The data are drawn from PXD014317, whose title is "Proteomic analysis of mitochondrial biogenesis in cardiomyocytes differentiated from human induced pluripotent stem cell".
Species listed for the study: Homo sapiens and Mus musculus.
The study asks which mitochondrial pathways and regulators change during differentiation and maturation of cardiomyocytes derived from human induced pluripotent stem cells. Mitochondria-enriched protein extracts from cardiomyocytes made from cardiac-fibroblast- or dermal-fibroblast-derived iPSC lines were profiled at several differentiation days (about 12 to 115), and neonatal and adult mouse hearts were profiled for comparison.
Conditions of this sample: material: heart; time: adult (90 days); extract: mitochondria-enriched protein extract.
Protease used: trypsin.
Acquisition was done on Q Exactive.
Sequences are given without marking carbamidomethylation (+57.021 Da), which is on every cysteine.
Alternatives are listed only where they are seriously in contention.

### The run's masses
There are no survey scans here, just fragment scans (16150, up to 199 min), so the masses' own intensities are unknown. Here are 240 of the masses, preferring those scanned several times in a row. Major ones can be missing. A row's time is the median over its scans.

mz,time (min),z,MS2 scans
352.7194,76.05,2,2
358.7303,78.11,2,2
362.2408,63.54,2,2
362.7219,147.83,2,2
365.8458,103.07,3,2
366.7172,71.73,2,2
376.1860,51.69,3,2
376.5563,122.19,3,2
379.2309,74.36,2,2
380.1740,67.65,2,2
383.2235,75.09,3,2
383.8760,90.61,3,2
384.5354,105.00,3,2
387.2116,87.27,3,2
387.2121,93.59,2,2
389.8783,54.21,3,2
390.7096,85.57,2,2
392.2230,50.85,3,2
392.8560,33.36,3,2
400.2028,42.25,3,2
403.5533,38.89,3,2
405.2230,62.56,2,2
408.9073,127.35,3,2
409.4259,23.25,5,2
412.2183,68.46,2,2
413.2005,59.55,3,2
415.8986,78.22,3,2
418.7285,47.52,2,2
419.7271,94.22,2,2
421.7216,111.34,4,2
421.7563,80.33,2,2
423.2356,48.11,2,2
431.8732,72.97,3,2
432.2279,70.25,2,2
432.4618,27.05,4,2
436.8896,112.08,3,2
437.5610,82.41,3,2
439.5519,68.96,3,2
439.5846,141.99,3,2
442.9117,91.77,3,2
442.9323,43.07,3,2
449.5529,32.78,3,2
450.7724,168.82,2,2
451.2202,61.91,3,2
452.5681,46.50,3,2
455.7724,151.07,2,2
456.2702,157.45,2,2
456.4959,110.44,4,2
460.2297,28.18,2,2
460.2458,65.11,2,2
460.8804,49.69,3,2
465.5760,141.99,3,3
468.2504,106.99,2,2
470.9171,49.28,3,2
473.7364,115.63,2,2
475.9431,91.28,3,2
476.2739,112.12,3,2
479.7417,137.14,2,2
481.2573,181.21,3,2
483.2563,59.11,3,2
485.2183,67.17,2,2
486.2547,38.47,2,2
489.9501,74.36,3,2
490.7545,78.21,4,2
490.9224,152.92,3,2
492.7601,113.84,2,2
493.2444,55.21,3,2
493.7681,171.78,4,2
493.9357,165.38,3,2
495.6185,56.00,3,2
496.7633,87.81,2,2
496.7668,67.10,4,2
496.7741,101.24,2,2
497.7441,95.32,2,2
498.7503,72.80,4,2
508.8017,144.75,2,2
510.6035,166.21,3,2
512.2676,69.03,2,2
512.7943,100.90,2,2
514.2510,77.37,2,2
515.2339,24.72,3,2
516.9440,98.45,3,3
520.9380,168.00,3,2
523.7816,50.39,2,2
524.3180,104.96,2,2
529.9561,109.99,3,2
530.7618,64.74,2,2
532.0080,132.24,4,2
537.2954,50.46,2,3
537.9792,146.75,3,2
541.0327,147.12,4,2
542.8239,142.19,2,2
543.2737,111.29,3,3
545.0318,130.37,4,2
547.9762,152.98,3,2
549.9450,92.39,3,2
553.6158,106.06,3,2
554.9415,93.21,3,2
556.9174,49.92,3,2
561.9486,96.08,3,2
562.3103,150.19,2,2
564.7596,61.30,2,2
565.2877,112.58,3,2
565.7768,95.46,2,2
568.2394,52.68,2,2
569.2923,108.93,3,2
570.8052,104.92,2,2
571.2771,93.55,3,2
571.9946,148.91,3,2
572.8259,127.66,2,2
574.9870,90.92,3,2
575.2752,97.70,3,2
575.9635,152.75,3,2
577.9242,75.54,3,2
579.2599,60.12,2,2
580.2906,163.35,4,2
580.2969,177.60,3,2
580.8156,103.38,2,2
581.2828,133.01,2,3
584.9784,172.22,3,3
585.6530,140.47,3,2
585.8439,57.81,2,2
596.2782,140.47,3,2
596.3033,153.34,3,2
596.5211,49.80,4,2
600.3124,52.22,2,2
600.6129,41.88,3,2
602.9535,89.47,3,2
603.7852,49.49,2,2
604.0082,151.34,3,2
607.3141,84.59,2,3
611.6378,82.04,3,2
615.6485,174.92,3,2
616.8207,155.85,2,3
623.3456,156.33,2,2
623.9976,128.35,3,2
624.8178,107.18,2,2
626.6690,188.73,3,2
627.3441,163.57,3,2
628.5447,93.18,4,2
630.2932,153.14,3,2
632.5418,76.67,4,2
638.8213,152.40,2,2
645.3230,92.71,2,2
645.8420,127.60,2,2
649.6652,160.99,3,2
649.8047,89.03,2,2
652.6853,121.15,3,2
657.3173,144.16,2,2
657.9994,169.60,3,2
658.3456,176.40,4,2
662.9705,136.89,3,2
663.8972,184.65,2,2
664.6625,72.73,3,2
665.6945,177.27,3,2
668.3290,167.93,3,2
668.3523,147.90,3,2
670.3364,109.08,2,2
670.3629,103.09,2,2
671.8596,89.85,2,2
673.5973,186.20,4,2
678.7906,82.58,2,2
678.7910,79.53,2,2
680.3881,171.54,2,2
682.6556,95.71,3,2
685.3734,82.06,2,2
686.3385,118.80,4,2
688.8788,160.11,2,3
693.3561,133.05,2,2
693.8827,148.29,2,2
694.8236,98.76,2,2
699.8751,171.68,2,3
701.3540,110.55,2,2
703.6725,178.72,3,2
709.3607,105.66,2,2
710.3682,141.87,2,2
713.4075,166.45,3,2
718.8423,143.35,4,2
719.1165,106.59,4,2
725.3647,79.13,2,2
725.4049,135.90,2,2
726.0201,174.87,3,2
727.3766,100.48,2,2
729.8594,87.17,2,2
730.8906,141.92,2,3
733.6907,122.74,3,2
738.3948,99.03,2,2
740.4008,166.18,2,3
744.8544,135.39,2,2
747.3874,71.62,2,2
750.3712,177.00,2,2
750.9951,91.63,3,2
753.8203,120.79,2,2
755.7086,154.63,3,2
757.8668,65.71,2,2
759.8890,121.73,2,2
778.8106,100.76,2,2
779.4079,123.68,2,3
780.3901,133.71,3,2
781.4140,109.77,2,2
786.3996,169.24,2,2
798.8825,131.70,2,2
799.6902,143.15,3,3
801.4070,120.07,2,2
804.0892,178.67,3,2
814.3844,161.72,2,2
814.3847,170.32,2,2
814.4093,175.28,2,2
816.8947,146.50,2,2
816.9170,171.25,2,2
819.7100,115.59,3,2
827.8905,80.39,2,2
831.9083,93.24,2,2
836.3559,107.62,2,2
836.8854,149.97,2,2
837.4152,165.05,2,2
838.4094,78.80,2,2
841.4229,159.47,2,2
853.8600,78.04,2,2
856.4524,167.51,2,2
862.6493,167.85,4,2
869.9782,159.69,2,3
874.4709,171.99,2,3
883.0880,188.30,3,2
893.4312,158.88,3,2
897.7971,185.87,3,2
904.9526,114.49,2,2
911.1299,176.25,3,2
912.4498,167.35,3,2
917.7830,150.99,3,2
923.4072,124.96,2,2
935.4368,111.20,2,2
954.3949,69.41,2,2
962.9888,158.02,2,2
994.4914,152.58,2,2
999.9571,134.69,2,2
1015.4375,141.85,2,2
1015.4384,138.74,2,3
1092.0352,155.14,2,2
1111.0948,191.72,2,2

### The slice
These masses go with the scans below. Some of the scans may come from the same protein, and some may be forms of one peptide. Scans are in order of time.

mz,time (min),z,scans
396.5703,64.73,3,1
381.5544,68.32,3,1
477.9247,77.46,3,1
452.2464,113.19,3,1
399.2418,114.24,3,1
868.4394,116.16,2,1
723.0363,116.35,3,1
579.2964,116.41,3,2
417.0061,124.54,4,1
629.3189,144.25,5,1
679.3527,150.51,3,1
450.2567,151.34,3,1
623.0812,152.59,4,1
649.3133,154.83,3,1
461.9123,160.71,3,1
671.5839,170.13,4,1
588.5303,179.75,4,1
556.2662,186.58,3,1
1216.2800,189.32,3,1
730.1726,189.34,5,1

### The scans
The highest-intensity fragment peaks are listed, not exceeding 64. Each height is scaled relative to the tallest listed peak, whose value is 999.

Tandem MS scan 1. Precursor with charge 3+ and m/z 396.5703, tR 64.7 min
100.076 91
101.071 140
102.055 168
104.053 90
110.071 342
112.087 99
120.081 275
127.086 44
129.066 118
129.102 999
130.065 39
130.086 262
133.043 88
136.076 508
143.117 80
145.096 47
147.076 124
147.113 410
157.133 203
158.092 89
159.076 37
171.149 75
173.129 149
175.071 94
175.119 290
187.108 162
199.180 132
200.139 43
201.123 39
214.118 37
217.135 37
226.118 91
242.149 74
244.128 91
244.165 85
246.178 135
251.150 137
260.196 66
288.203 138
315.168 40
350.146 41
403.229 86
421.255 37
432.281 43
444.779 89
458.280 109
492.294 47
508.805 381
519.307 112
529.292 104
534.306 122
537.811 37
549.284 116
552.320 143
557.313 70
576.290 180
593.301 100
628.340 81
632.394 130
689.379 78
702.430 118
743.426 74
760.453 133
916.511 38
Rank 1: LADKQLSSVVK (firm)
Source protein: sn-1-specific diacylglycerol lipase ABHD11 (Abhd11, Q8K4F5)
Peak identities:
147.113,y1
246.178,y2
173.129,y3^2+
432.281,y4
519.307,y5
632.394,y6
760.453,y7
444.779,y8^2+
537.811,y10^2+
129.102,y1-18
130.086,y1-17
743.426,y7-17
529.292,y10-17^2+
157.133,a2
315.168,int ADK
101.071,imm Q

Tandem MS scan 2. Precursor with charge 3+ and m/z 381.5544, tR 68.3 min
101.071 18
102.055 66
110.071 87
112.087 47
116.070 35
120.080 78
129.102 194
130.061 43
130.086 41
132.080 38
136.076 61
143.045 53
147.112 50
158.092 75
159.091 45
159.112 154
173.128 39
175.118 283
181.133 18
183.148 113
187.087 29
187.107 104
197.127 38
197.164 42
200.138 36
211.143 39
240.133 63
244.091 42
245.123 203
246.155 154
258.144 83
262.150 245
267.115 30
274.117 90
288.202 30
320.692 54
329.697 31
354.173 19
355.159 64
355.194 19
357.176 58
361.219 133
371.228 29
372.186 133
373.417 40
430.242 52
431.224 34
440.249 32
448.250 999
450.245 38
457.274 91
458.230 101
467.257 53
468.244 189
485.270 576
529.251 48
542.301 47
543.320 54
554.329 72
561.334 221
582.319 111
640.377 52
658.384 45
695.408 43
Rank 1: KENLPLSVSR (firm)
Source protein: Mitochondrial calcium uniporter regulator 1 (Mcur1, Q9CXD6)
Peak identities:
175.118,y1
262.150,y2
361.219,y3
448.250,y4
561.334,y5
658.384,y6
329.697,y6^2+
258.144,b2
372.186,b3
485.270,b4
582.319,b5
695.408,b6
158.092,y1-17
245.123,y2-17
430.242,y4-18
431.224,y4-17
543.320,y5-18
640.377,y6-18
320.692,y6-18^2+
240.133,b2-18
354.173,b3-18
355.159,b3-17
467.257,b4-18
468.244,b4-17
457.274,a4
554.329,a5
159.112,int SV-28
183.148,int LP-28
187.107,int SV
211.143,int LP
244.091,int EN
357.176,int ENL
102.055,imm E
112.087,imm R-17

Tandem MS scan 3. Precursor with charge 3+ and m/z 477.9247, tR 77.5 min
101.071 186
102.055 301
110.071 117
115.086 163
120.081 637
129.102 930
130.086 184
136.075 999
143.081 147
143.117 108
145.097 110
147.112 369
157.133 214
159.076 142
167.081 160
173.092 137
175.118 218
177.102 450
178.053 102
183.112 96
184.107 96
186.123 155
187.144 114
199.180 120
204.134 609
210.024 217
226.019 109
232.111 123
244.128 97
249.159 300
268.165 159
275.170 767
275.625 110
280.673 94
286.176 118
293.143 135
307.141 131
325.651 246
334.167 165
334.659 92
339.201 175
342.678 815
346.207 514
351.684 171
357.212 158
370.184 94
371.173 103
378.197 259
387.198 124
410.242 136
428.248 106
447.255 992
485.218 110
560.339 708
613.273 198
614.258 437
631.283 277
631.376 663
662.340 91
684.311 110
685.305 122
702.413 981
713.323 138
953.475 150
Rank 1: QMKNEVAALTAAGK (firm)
Source protein: ATP synthase F(1) complex subunit gamma, mitochondrial (Atp5f1c, Q91VR2)
Peak identities:
147.112,y1
204.134,y2
275.170,y3
346.207,y4
447.255,y5
560.339,y6
280.673,y6^2+
631.376,y7
702.413,y8
631.283,b5
129.102,y1-18
130.086,y1-17
186.123,y2-18
371.173,b3-17
485.218,b4-17
613.273,b5-18
614.258,b5-17
307.141,b5-18^2+
713.323,b6-17
101.071,a1
232.111,a2
115.086,int AA-28
143.081,int AA
145.097,int TA-28
173.092,int TA
244.128,int TAA
268.165,int ALT-18
286.176,int ALT
357.212,int AALT
102.055,imm E

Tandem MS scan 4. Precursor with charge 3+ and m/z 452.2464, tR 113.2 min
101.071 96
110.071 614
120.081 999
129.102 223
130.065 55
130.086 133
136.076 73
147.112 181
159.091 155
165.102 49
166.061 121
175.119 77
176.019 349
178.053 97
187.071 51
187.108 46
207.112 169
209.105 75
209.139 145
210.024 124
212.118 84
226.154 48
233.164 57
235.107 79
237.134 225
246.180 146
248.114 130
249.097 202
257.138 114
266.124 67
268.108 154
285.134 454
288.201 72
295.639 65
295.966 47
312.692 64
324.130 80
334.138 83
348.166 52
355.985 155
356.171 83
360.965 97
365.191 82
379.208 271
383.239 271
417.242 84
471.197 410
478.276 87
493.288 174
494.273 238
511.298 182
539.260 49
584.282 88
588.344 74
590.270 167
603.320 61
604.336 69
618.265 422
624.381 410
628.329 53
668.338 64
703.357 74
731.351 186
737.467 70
Rank 1: FHADFLLQHVK (firm)
Source protein: Serine hydrolase BPHL (Bphl, Q8R164)
Peak identities:
147.112,y1
246.180,y2
383.239,y3
511.298,y4
624.381,y5
312.692,y5^2+
737.467,y6
604.336,y10^2+
285.134,b2
356.171,b3
471.197,b4
618.265,b5
731.351,b6
129.102,y1-18
130.086,y1-17
493.288,y4-18
494.273,y4-17
257.138,a2
590.270,a5
703.357,a6
187.071,int AD
209.105,int HA
209.139,int HV-28
237.134,int HV
266.124,int QH
324.130,int HAD
334.138,int ADF
365.191,int QHV
379.208,int LQH
478.276,int LQHV
101.071,imm Q
110.071,imm H
120.081,imm F

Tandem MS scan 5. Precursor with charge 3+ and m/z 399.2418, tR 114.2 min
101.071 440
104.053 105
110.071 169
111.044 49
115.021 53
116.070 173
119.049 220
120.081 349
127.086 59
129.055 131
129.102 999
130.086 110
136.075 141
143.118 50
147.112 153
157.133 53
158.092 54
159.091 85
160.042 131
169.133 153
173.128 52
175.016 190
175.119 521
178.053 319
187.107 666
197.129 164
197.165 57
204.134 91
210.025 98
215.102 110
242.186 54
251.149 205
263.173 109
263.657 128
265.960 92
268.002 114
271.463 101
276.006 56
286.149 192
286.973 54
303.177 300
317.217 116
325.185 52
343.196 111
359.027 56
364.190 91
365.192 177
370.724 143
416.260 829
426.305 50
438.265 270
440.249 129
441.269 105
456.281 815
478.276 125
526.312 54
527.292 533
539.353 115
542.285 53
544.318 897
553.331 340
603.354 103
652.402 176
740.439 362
Rank 1: DVKLPVQLQR (firm)
Source protein: Stomatin (Stom, P54116)
Peak identities:
175.119,y1
303.177,y2
416.260,y3
544.318,y4
740.439,y6
370.724,y6^2+
215.102,b2
343.196,b3
456.281,b4
553.331,b5
652.402,b6
158.092,y1-17
286.149,y2-17
526.312,y4-18
527.292,y4-17
325.185,b3-18
187.107,a2
169.133,int PV-28
197.129,int PV
242.186,int KL
101.071,imm Q

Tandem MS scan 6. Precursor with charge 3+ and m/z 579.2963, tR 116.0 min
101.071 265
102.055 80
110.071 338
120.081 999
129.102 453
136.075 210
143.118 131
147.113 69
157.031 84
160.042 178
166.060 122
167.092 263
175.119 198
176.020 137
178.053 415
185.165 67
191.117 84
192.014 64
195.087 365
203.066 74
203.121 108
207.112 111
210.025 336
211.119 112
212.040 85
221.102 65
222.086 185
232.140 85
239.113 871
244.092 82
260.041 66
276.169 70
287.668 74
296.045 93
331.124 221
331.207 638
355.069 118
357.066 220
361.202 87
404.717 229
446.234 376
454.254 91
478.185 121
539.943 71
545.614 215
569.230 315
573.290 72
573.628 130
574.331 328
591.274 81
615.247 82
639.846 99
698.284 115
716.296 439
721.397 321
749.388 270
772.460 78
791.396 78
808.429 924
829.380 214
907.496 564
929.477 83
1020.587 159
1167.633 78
Rank 1: THSDQFLVSFKDVGR (firm)
Source protein: ATP synthase F(1) complex subunit gamma, mitochondrial (Atp5f1c, Q91VR2)
Peak identities:
175.119,y1
232.140,y2
331.207,y3
446.234,y4
574.331,y5
287.668,y5^2+
721.397,y6
361.202,y6^2+
808.429,y7
404.717,y7^2+
907.496,y8
454.254,y8^2+
1020.587,y9
749.388,y13^2+
545.614,y14^3+
239.113,b2
569.230,b5
716.296,b6
829.380,b7
791.396,y7-17
639.846,y11-17^2+
221.102,b2-18
698.284,b6-18
211.119,a2
573.290,precursor-18^3+
203.066,int SD
244.092,int DQ
276.169,int FK
331.124,int SDQ
101.071,imm Q
110.071,imm H
120.081,imm F
573.628,precursor-18^3+ isotope

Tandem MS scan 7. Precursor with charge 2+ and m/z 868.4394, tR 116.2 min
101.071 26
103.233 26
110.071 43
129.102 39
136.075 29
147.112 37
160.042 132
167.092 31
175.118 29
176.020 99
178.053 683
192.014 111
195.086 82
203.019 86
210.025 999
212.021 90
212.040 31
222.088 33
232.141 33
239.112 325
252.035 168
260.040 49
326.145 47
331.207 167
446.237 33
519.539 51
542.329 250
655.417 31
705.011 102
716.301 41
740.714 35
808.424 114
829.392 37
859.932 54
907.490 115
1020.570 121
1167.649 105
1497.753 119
Same neutral mass as scan 6, at another charge and at about the same time. The peaks in common include scan 6's b7, y1, y2, y3, y4, y7, y8 and y9.
Rank 1: THSDQFLVSFKDVGR (firm)
Source protein: ATP synthase F(1) complex subunit gamma, mitochondrial (Atp5f1c, Q91VR2)
Peak identities:
175.118,y1
232.141,y2
331.207,y3
446.237,y4
808.424,y7
907.490,y8
1020.570,y9
1167.649,y10
1497.753,y13
239.112,b2
326.145,b3
716.301,b6
829.392,b7
859.932,precursor-17^2+
101.071,imm Q
110.071,imm H

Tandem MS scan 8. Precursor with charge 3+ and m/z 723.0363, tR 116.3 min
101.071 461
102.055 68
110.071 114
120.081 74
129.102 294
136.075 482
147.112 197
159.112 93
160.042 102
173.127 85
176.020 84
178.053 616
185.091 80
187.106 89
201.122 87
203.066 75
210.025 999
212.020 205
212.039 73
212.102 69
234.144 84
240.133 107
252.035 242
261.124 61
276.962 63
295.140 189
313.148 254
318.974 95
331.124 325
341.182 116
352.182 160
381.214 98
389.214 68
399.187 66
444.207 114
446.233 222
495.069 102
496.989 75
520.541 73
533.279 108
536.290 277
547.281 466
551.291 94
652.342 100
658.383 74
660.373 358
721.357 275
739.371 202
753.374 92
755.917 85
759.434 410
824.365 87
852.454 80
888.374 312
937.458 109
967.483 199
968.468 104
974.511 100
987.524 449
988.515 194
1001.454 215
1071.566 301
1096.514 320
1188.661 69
Rank 1: HGIGSVTSIDEPSQVITGNQK (firm)
Source protein: Protein phosphatase 1 regulatory subunit 3A (Ppp1r3a, Q99MR9)
Peak identities:
147.112,y1
389.214,y3
446.233,y4
547.281,y5
660.373,y6
759.434,y7
974.511,y9
1071.566,y10
536.290,y10^2+
551.291,b6
652.342,b7
739.371,b8
852.454,b9
967.483,b10
1096.514,b11
129.102,y1-18
533.279,b6-18
721.357,b8-18
295.140,int PSQ-18
313.148,int PSQ
101.071,imm Q
102.055,imm E
110.071,imm H

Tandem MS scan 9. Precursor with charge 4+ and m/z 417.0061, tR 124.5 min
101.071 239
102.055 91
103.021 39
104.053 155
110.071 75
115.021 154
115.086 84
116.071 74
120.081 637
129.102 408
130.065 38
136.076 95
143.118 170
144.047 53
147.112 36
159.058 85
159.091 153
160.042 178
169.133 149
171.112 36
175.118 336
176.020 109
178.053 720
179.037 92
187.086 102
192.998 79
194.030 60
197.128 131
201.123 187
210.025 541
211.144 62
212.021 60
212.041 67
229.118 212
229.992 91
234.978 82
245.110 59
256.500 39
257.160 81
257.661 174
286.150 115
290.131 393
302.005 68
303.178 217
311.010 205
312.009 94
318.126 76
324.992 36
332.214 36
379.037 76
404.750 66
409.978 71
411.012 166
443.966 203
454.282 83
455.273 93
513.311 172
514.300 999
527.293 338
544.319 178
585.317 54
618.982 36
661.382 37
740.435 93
Against scan 5, the neutral mass is about 469.29 Da heavier. Recurring here: that scan's y1, y2, y4 and y6.
Rank 1: VEIKDVKLPVQLQR (good)
Source protein: Stomatin (Stom, P54116)
Peak identities:
175.118,y1
303.178,y2
544.319,y4
740.435,y6
229.118,b2
585.317,b5
286.150,y2-17
527.293,y4-17
454.282,b8-18^2+
201.123,a2
101.071,imm Q
102.055,imm E

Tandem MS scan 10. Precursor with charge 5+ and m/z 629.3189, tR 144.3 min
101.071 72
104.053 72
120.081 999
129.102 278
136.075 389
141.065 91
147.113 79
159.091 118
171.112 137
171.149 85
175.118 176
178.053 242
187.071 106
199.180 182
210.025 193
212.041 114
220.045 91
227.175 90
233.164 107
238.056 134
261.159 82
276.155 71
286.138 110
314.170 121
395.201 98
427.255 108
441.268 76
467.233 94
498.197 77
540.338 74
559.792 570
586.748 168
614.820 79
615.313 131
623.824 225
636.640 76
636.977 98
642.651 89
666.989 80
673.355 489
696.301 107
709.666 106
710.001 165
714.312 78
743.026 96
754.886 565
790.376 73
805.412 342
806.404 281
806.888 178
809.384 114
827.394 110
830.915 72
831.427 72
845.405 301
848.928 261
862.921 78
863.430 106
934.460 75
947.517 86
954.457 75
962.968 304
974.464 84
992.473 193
Rank 1: EPYSGPTLFLLGGNSTYVQPSHHSEIRR (good)
Source protein: sn-1-specific diacylglycerol lipase ABHD11 (Abhd11, Q8K4F5)
Peak identities:
175.118,y1
559.792,y9^2+
623.824,y10^2+
673.355,y11^2+
754.886,y12^2+
805.412,y13^2+
848.928,y14^2+
934.460,y16^2+
962.968,y17^2+
845.405,b8
992.473,b9
614.820,y10-18^2+
615.313,y10-17^2+
954.457,y17-17^2+
714.312,b7-18
827.394,b8-18
974.464,b9-18
171.112,int LG
199.180,int LL-28
227.175,int LL
233.164,int LF-28
261.159,int LF
101.071,imm Q
120.081,imm F
136.075,imm Y

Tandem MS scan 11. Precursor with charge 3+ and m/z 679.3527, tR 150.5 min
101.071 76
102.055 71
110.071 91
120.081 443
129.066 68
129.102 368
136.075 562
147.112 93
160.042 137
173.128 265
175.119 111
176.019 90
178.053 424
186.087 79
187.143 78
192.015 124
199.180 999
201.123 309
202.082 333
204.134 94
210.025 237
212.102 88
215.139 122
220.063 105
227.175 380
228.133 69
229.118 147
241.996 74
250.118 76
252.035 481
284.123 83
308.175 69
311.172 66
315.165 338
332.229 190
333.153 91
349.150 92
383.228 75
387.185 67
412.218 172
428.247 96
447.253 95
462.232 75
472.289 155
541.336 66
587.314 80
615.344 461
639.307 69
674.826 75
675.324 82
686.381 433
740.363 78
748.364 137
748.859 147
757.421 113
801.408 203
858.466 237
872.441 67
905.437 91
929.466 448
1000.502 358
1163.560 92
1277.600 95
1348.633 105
Rank 1: LLSNLFANYAGADAPADKGK (firm)
Source protein: Myosin-7 (Myh7, Q91Z83)
Peak identities:
147.112,y1
204.134,y2
332.229,y3
447.253,y4
615.344,y6
308.175,y6^2+
686.381,y7
801.408,y8
872.441,y9
929.466,y10
1000.502,y11
1163.560,y12
1277.600,y13
639.307,y13^2+
1348.633,y14
674.826,y14^2+
748.364,y15^2+
905.437,y18^2+
227.175,b2
428.247,b4
541.336,b5
129.102,y1-18
199.180,a2
101.071,int AG-28
129.066,int AG
173.128,int LS-28
186.087,int AN
201.123,int LS
202.082,int SN
228.133,int NL
284.123,int DAP
315.165,int LSN
333.153,int FAN
349.150,int ANY
412.218,int PADK
462.232,int SNLF
120.081,imm F
136.075,imm Y
675.324,y14^2+ isotope

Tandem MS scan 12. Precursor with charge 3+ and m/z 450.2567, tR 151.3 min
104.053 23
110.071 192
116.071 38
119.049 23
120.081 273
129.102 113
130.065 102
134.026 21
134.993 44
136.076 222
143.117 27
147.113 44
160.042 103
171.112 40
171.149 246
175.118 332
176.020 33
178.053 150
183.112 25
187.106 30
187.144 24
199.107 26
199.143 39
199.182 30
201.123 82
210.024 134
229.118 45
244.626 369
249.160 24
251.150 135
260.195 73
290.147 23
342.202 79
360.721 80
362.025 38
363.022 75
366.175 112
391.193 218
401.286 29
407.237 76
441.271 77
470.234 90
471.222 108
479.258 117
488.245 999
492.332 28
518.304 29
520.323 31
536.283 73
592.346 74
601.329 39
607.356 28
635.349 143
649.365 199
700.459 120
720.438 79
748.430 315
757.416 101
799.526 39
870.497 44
Rank 1: LDLHLGVLPTDR (firm)
Source protein: Protein phosphatase 1 regulatory subunit 3A (Ppp1r3a, Q99MR9)
Peak identities:
175.118,y1
290.147,y2
391.193,y3
488.245,y4
244.626,y4^2+
601.329,y5
757.416,y7
870.497,y8
229.118,b2
342.202,b3
479.258,b4
592.346,b5
649.365,b6
748.430,b7
470.234,y4-18
471.222,y4-17
201.123,a2
720.438,a7
143.117,int LG-28
171.112,int LG
199.107,int PT
251.150,int LH
366.175,int DLH
407.237,int HLGV
110.071,imm H

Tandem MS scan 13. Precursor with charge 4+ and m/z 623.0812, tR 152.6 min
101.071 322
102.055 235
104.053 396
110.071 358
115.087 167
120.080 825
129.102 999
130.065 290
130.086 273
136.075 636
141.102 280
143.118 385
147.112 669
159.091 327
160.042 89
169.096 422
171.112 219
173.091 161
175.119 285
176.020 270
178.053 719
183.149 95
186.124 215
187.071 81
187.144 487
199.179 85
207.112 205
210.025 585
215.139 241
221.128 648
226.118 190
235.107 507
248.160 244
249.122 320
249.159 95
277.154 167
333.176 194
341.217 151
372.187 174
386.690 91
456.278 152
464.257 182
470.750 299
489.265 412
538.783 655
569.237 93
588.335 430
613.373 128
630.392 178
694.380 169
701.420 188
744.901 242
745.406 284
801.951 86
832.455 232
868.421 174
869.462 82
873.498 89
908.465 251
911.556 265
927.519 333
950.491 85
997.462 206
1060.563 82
Rank 1: QM(ox)KNEVAALTAAGKEVMIVGVGEK (good)
Source protein: ATP synthase F(1) complex subunit gamma, mitochondrial (Atp5f1c, Q91VR2)
Peak identities:
147.112,y1
333.176,y3
489.265,y5
588.335,y6
701.420,y7
832.455,y8
1060.563,y10
694.380,y14^2+
744.901,y15^2+
129.102,y1-18
130.086,y1-17
101.071,a1
102.055,imm E
104.053,imm M
745.406,y15^2+ isotope

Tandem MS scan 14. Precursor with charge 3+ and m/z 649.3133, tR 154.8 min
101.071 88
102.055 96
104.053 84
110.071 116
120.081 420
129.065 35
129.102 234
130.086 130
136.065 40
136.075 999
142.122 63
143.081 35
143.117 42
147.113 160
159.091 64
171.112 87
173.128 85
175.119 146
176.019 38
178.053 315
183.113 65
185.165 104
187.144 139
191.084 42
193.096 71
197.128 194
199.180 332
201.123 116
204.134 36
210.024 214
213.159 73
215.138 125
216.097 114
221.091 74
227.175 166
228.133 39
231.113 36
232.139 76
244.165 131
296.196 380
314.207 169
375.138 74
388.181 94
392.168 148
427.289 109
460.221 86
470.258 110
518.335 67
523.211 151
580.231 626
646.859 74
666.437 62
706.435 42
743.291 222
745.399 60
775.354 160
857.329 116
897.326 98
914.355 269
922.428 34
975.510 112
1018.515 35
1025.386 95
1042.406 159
Rank 1: ITVIIGGSYGAGNYGMCGR (firm)
Source protein: Methylcrotonoyl-CoA carboxylase beta chain, mitochondrial (Mccc2, Q3ULD5)
Peak identities:
175.119,y1
232.139,y2
392.168,y3
523.211,y4
580.231,y5
743.291,y6
857.329,y7
914.355,y8
1042.406,y10
215.138,b2
314.207,b3
427.289,b4
375.138,y3-17
897.326,y8-17
1025.386,y10-17
197.128,b2-18
296.196,b3-18
187.144,a2
101.071,int GA-28
129.065,int GA
143.117,int IG-28
171.112,int IG
173.128,int TV-28
183.113,int TV-18
185.165,int VI-28
193.096,int YG-28
199.180,int II-28
201.123,int TV
213.159,int VI
221.091,int YG
227.175,int II
228.133,int IGG
104.053,imm M
136.075,imm Y

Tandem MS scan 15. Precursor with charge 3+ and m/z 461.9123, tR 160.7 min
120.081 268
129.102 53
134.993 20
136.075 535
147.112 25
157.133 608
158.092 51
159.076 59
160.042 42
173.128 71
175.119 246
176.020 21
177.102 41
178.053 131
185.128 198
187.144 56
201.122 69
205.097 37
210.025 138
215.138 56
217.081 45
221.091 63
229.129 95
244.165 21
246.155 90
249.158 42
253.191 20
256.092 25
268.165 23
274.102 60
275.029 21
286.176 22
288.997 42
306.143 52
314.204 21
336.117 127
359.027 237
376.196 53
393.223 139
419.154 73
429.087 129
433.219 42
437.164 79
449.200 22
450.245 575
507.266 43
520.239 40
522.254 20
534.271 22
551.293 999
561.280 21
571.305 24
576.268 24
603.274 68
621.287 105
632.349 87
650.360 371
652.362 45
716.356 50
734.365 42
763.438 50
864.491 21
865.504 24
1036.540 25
Rank 1: ALYGDTLVTGFAR (firm)
Source protein: Methylcrotonoyl-CoA carboxylase beta chain, mitochondrial (Mccc2, Q3ULD5)
Peak identities:
175.119,y1
246.155,y2
393.223,y3
450.245,y4
551.293,y5
650.360,y6
763.438,y7
864.491,y8
1036.540,y10
185.128,b2
520.239,b5
621.287,b6
734.365,b7
158.092,y1-17
229.129,y2-17
376.196,y3-17
433.219,y4-17
534.271,y5-17
632.349,y6-18
603.274,b6-18
716.356,b7-18
157.133,a2
159.076,int TG
173.128,int VT-28
177.102,int GF-28
187.144,int TL-28
201.122,int VT
205.097,int GF
215.138,int TL
217.081,int DT
221.091,int YG
256.092,int GDT-18
274.102,int GDT
306.143,int TGF
314.204,int TLV
336.117,int YGD
437.164,int YGDT
449.200,int LYGD
120.081,imm F
136.075,imm Y

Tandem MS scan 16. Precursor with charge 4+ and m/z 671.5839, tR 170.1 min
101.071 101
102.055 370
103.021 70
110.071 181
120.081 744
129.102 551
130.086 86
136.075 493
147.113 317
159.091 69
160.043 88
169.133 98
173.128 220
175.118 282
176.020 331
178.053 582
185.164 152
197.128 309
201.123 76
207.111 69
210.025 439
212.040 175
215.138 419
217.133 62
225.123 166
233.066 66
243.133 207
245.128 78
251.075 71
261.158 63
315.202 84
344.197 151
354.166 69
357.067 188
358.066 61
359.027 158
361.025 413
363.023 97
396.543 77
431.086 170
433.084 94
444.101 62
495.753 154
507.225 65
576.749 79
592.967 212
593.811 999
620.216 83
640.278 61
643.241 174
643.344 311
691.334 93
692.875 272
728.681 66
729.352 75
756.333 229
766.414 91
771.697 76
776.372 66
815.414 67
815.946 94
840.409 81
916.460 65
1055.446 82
Rank 1: FNDEHIPDSPFVVPVASLSDDARR (good)
Source protein: Filamin-C (Flnc, Q8VHX6)
Peak identities:
175.118,y1
495.753,y9^2+
593.811,y11^2+
643.344,y12^2+
692.875,y13^2+
766.414,y14^2+
643.241,b5
756.333,b6
1055.446,b9
576.749,b10^2+
815.414,y7-17
344.197,int PFV
102.055,imm E
110.071,imm H
120.081,imm F

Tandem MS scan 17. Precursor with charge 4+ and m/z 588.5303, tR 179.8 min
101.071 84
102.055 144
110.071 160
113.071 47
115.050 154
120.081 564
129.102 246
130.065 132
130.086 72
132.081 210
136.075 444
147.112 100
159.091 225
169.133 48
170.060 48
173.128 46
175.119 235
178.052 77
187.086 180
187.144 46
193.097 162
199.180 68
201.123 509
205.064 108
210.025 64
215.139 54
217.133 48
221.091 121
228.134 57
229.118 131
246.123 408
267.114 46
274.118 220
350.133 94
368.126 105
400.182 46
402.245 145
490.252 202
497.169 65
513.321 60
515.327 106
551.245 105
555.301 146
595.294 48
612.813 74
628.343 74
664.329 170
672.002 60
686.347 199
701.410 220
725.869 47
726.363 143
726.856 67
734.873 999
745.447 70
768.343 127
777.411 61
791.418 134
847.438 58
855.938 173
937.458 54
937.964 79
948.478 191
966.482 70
Rank 1: SWM(ox)GYELPFDRHDWIINR (firm)
Source protein: Holocytochrome c-type synthase (Hccs, P53702)
Peak identities:
175.119,y1
402.245,y3
515.327,y4
701.410,y5
555.301,y8^2+
612.813,y9^2+
686.347,y10^2+
734.873,y11^2+
490.252,y11^3+
791.418,y12^2+
855.938,y13^2+
274.118,b2
768.343,b12^2+
725.869,y11-18^2+
726.363,y11-17^2+
246.123,a2
193.097,int GY-28
205.064,int M(ox)G
221.091,int GY
228.134,int IN
350.133,int GYE
368.126,int M(ox)GY
497.169,int M(ox)GYE
102.055,imm E
110.071,imm H
120.081,imm F
136.075,imm Y
159.091,imm W

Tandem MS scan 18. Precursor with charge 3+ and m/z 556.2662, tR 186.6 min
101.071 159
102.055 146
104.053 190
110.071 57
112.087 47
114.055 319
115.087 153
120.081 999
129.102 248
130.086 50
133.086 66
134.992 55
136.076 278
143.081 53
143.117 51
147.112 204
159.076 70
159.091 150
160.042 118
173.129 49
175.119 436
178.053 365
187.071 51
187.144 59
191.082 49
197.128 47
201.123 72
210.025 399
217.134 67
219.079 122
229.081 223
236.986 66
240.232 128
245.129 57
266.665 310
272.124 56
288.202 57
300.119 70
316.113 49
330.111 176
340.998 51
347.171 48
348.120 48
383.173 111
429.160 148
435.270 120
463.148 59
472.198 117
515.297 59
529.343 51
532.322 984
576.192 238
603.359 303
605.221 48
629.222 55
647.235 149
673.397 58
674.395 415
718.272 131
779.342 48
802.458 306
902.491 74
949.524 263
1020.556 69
Rank 1: (ac)-ADAEM(ox)AAFGAAAPFLR (firm)
Source protein: Myosin-7 (Myh7, Q91Z83)
Peak identities:
175.119,y1
288.202,y2
435.270,y3
532.322,y4
266.665,y4^2+
603.359,y5
674.395,y6
802.458,y8
949.524,y9
1020.556,y10
114.055,b1
229.081,b2
300.119,b3
429.160,b4
576.192,b5
647.235,b6
718.272,b7
515.297,y4-17
629.222,b6-18
272.124,a3
115.087,int AA-28
143.081,int AA
159.076,int DA-28
187.071,int DA
191.082,int M(ox)A-28
217.134,int PF-28
219.079,int M(ox)A
245.129,int PF
316.113,int DAE
330.111,int AEM(ox)-18
347.171,int AAFG
348.120,int AEM(ox)
463.148,int DAEM(ox)
102.055,imm E
104.053,imm M
112.087,imm R-17
120.081,imm F

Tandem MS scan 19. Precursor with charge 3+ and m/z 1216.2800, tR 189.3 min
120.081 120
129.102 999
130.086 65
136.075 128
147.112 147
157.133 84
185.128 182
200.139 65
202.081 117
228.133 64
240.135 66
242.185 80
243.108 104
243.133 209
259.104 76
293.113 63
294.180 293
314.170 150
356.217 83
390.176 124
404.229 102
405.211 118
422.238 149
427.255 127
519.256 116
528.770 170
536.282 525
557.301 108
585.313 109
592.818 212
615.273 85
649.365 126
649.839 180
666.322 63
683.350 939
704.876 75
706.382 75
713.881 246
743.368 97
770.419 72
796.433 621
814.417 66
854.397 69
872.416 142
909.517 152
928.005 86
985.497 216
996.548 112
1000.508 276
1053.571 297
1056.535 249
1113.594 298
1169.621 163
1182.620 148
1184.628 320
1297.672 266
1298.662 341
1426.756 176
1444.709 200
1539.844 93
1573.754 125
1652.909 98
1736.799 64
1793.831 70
Rank 1: KPPTFGDASVIALELLNSGYEFDEGSIIFNQFK (firm)
Source protein: ATP synthase F(1) complex subunit gamma, mitochondrial (Atp5f1c, Q91VR2)
Peak identities:
147.112,y1
294.180,y2
422.238,y3
536.282,y4
683.350,y5
796.433,y6
909.517,y7
996.548,y8
1053.571,y9
1182.620,y10
1444.709,y12
1573.754,y13
1736.799,y14
1793.831,y15
743.368,b7
1000.508,b10
1113.594,b11
557.301,b11^2+
1184.628,b12
592.818,b12^2+
649.365,b13^2+
1426.756,b14
713.881,b14^2+
1539.844,b15
770.419,b15^2+
1652.909,b16
129.102,y1-18
130.086,y1-17
404.229,y3-18
405.211,y3-17
519.256,y4-17
666.322,y5-17
704.876,b14-18^2+
157.133,int IA-28
185.128,int IA
200.139,int LN-28
202.081,int NS
228.133,int LN
243.108,int NQ
243.133,int LE
259.104,int NSG
293.113,int YE
314.170,int ALE
356.217,int LEL
390.176,int FNQ
427.255,int IALE
615.273,int PPTFGD
120.081,imm F
136.075,imm Y

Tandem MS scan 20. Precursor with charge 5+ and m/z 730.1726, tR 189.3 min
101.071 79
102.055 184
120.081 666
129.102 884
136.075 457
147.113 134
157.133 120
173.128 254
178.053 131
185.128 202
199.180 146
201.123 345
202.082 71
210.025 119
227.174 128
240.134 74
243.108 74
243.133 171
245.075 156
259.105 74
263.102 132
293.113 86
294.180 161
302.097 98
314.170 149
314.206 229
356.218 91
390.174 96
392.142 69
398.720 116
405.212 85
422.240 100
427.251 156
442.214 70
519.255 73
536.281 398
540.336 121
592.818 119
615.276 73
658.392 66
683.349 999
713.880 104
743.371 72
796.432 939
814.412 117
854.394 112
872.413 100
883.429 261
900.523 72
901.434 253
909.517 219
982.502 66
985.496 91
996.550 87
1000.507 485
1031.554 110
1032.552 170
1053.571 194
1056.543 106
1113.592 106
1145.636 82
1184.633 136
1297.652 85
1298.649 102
The same neutral mass as scan 19, in a different charge state and at about the same time. Shared peaks include scan 19's y2, y3, y4, y5, y6, y7, y8 and y9.
Rank 1: KPPTFGDASVIALELLNSGYEFDEGSIIFNQFK (firm)
Source protein: ATP synthase F(1) complex subunit gamma, mitochondrial (Atp5f1c, Q91VR2)
Peak identities:
147.113,y1
294.180,y2
422.240,y3
536.281,y4
683.349,y5
796.432,y6
398.720,y6^2+
909.517,y7
996.550,y8
1053.571,y9
743.371,b7
814.412,b8
901.434,b9
1000.507,b10
1113.592,b11
1184.633,b12
592.818,b12^2+
713.880,b14^2+
129.102,y1-18
405.212,y3-17
519.255,y4-17
883.429,b9-18
442.214,b9-18^2+
982.502,b10-18
157.133,int IA-28
173.128,int SI-28
185.128,int IA
199.180,int LL-28
201.123,int SI
202.082,int NS
227.174,int LL
243.108,int NQ
243.133,int LE
245.075,int DE
259.105,int NSG
263.102,int FD
293.113,int YE
302.097,int DEG
314.170,int ALE
314.206,int SII
356.218,int LEL
390.174,int FNQ
392.142,int EFD
427.251,int IALE
615.276,int PPTFGD
101.071,imm Q
102.055,imm E
120.081,imm F
136.075,imm Y

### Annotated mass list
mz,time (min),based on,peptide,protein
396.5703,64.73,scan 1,LADKQLSSVVK,Abhd11
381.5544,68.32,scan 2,KENLPLSVSR,Mcur1
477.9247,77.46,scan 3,QMKNEVAALTAAGK,Atp5f1c
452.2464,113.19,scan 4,FHADFLLQHVK,Bphl
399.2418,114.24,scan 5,DVKLPVQLQR,Stom
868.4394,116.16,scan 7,THSDQFLVSFKDVGR,Atp5f1c
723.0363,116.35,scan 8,HGIGSVTSIDEPSQVITGNQK,Ppp1r3a
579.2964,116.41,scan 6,THSDQFLVSFKDVGR,Atp5f1c
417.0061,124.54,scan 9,VEIKDVKLPVQLQR,Stom
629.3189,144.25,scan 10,EPYSGPTLFLLGGNSTYVQPSHHSEIRR,Abhd11
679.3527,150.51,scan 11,LLSNLFANYAGADAPADKGK,Myh7
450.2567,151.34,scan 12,LDLHLGVLPTDR,Ppp1r3a
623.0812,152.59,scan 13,QM(ox)KNEVAALTAAGKEVMIVGVGEK,Atp5f1c
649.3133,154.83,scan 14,ITVIIGGSYGAGNYGMCGR,Mccc2
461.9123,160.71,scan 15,ALYGDTLVTGFAR,Mccc2
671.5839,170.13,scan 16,FNDEHIPDSPFVVPVASLSDDARR,Flnc
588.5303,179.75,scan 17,SWM(ox)GYELPFDRHDWIINR,Hccs
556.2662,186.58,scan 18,(ac)-ADAEM(ox)AAFGAAAPFLR,Myh7
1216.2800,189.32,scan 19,KPPTFGDASVIALELLNSGYEFDEGSIIFNQFK,Atp5f1c
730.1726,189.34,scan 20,KPPTFGDASVIALELLNSGYEFDEGSIIFNQFK,Atp5f1c

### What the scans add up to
- Scans 1 and 10: 2 peptides of sn-1-specific diacylglycerol lipase ABHD11 (Abhd11, Q8K4F5). These scans cover residues 193-203 and 246-273 of its 307 residues.
- Scans 3, 6, 7, 13, 19 and 20: 4 peptides of ATP synthase F(1) complex subunit gamma, mitochondrial (Atp5f1c, Q91VR2). These scans cover residues 113-136 and 144-191 of its 298 residues.
- Scans 5 and 9: 2 peptides of Stomatin (Stom, P54116). These scans cover residues 192-205 of its 284 residues.
- Scans 8 and 12: 2 peptides of Protein phosphatase 1 regulatory subunit 3A (Ppp1r3a, Q99MR9). These scans cover residues 814-834 and 839-850 of its 1089 residues.
- Scans 11 and 18: 2 peptides of Myosin-7 (Myh7, Q91Z83). These scans cover residues 2-17 and 616-635 of its 1935 residues.
- Scans 14 and 15: 2 peptides of Methylcrotonoyl-CoA carboxylase beta chain, mitochondrial (Mccc2, Q3ULD5). These scans cover residues 349-361 and 437-455 of its 563 residues.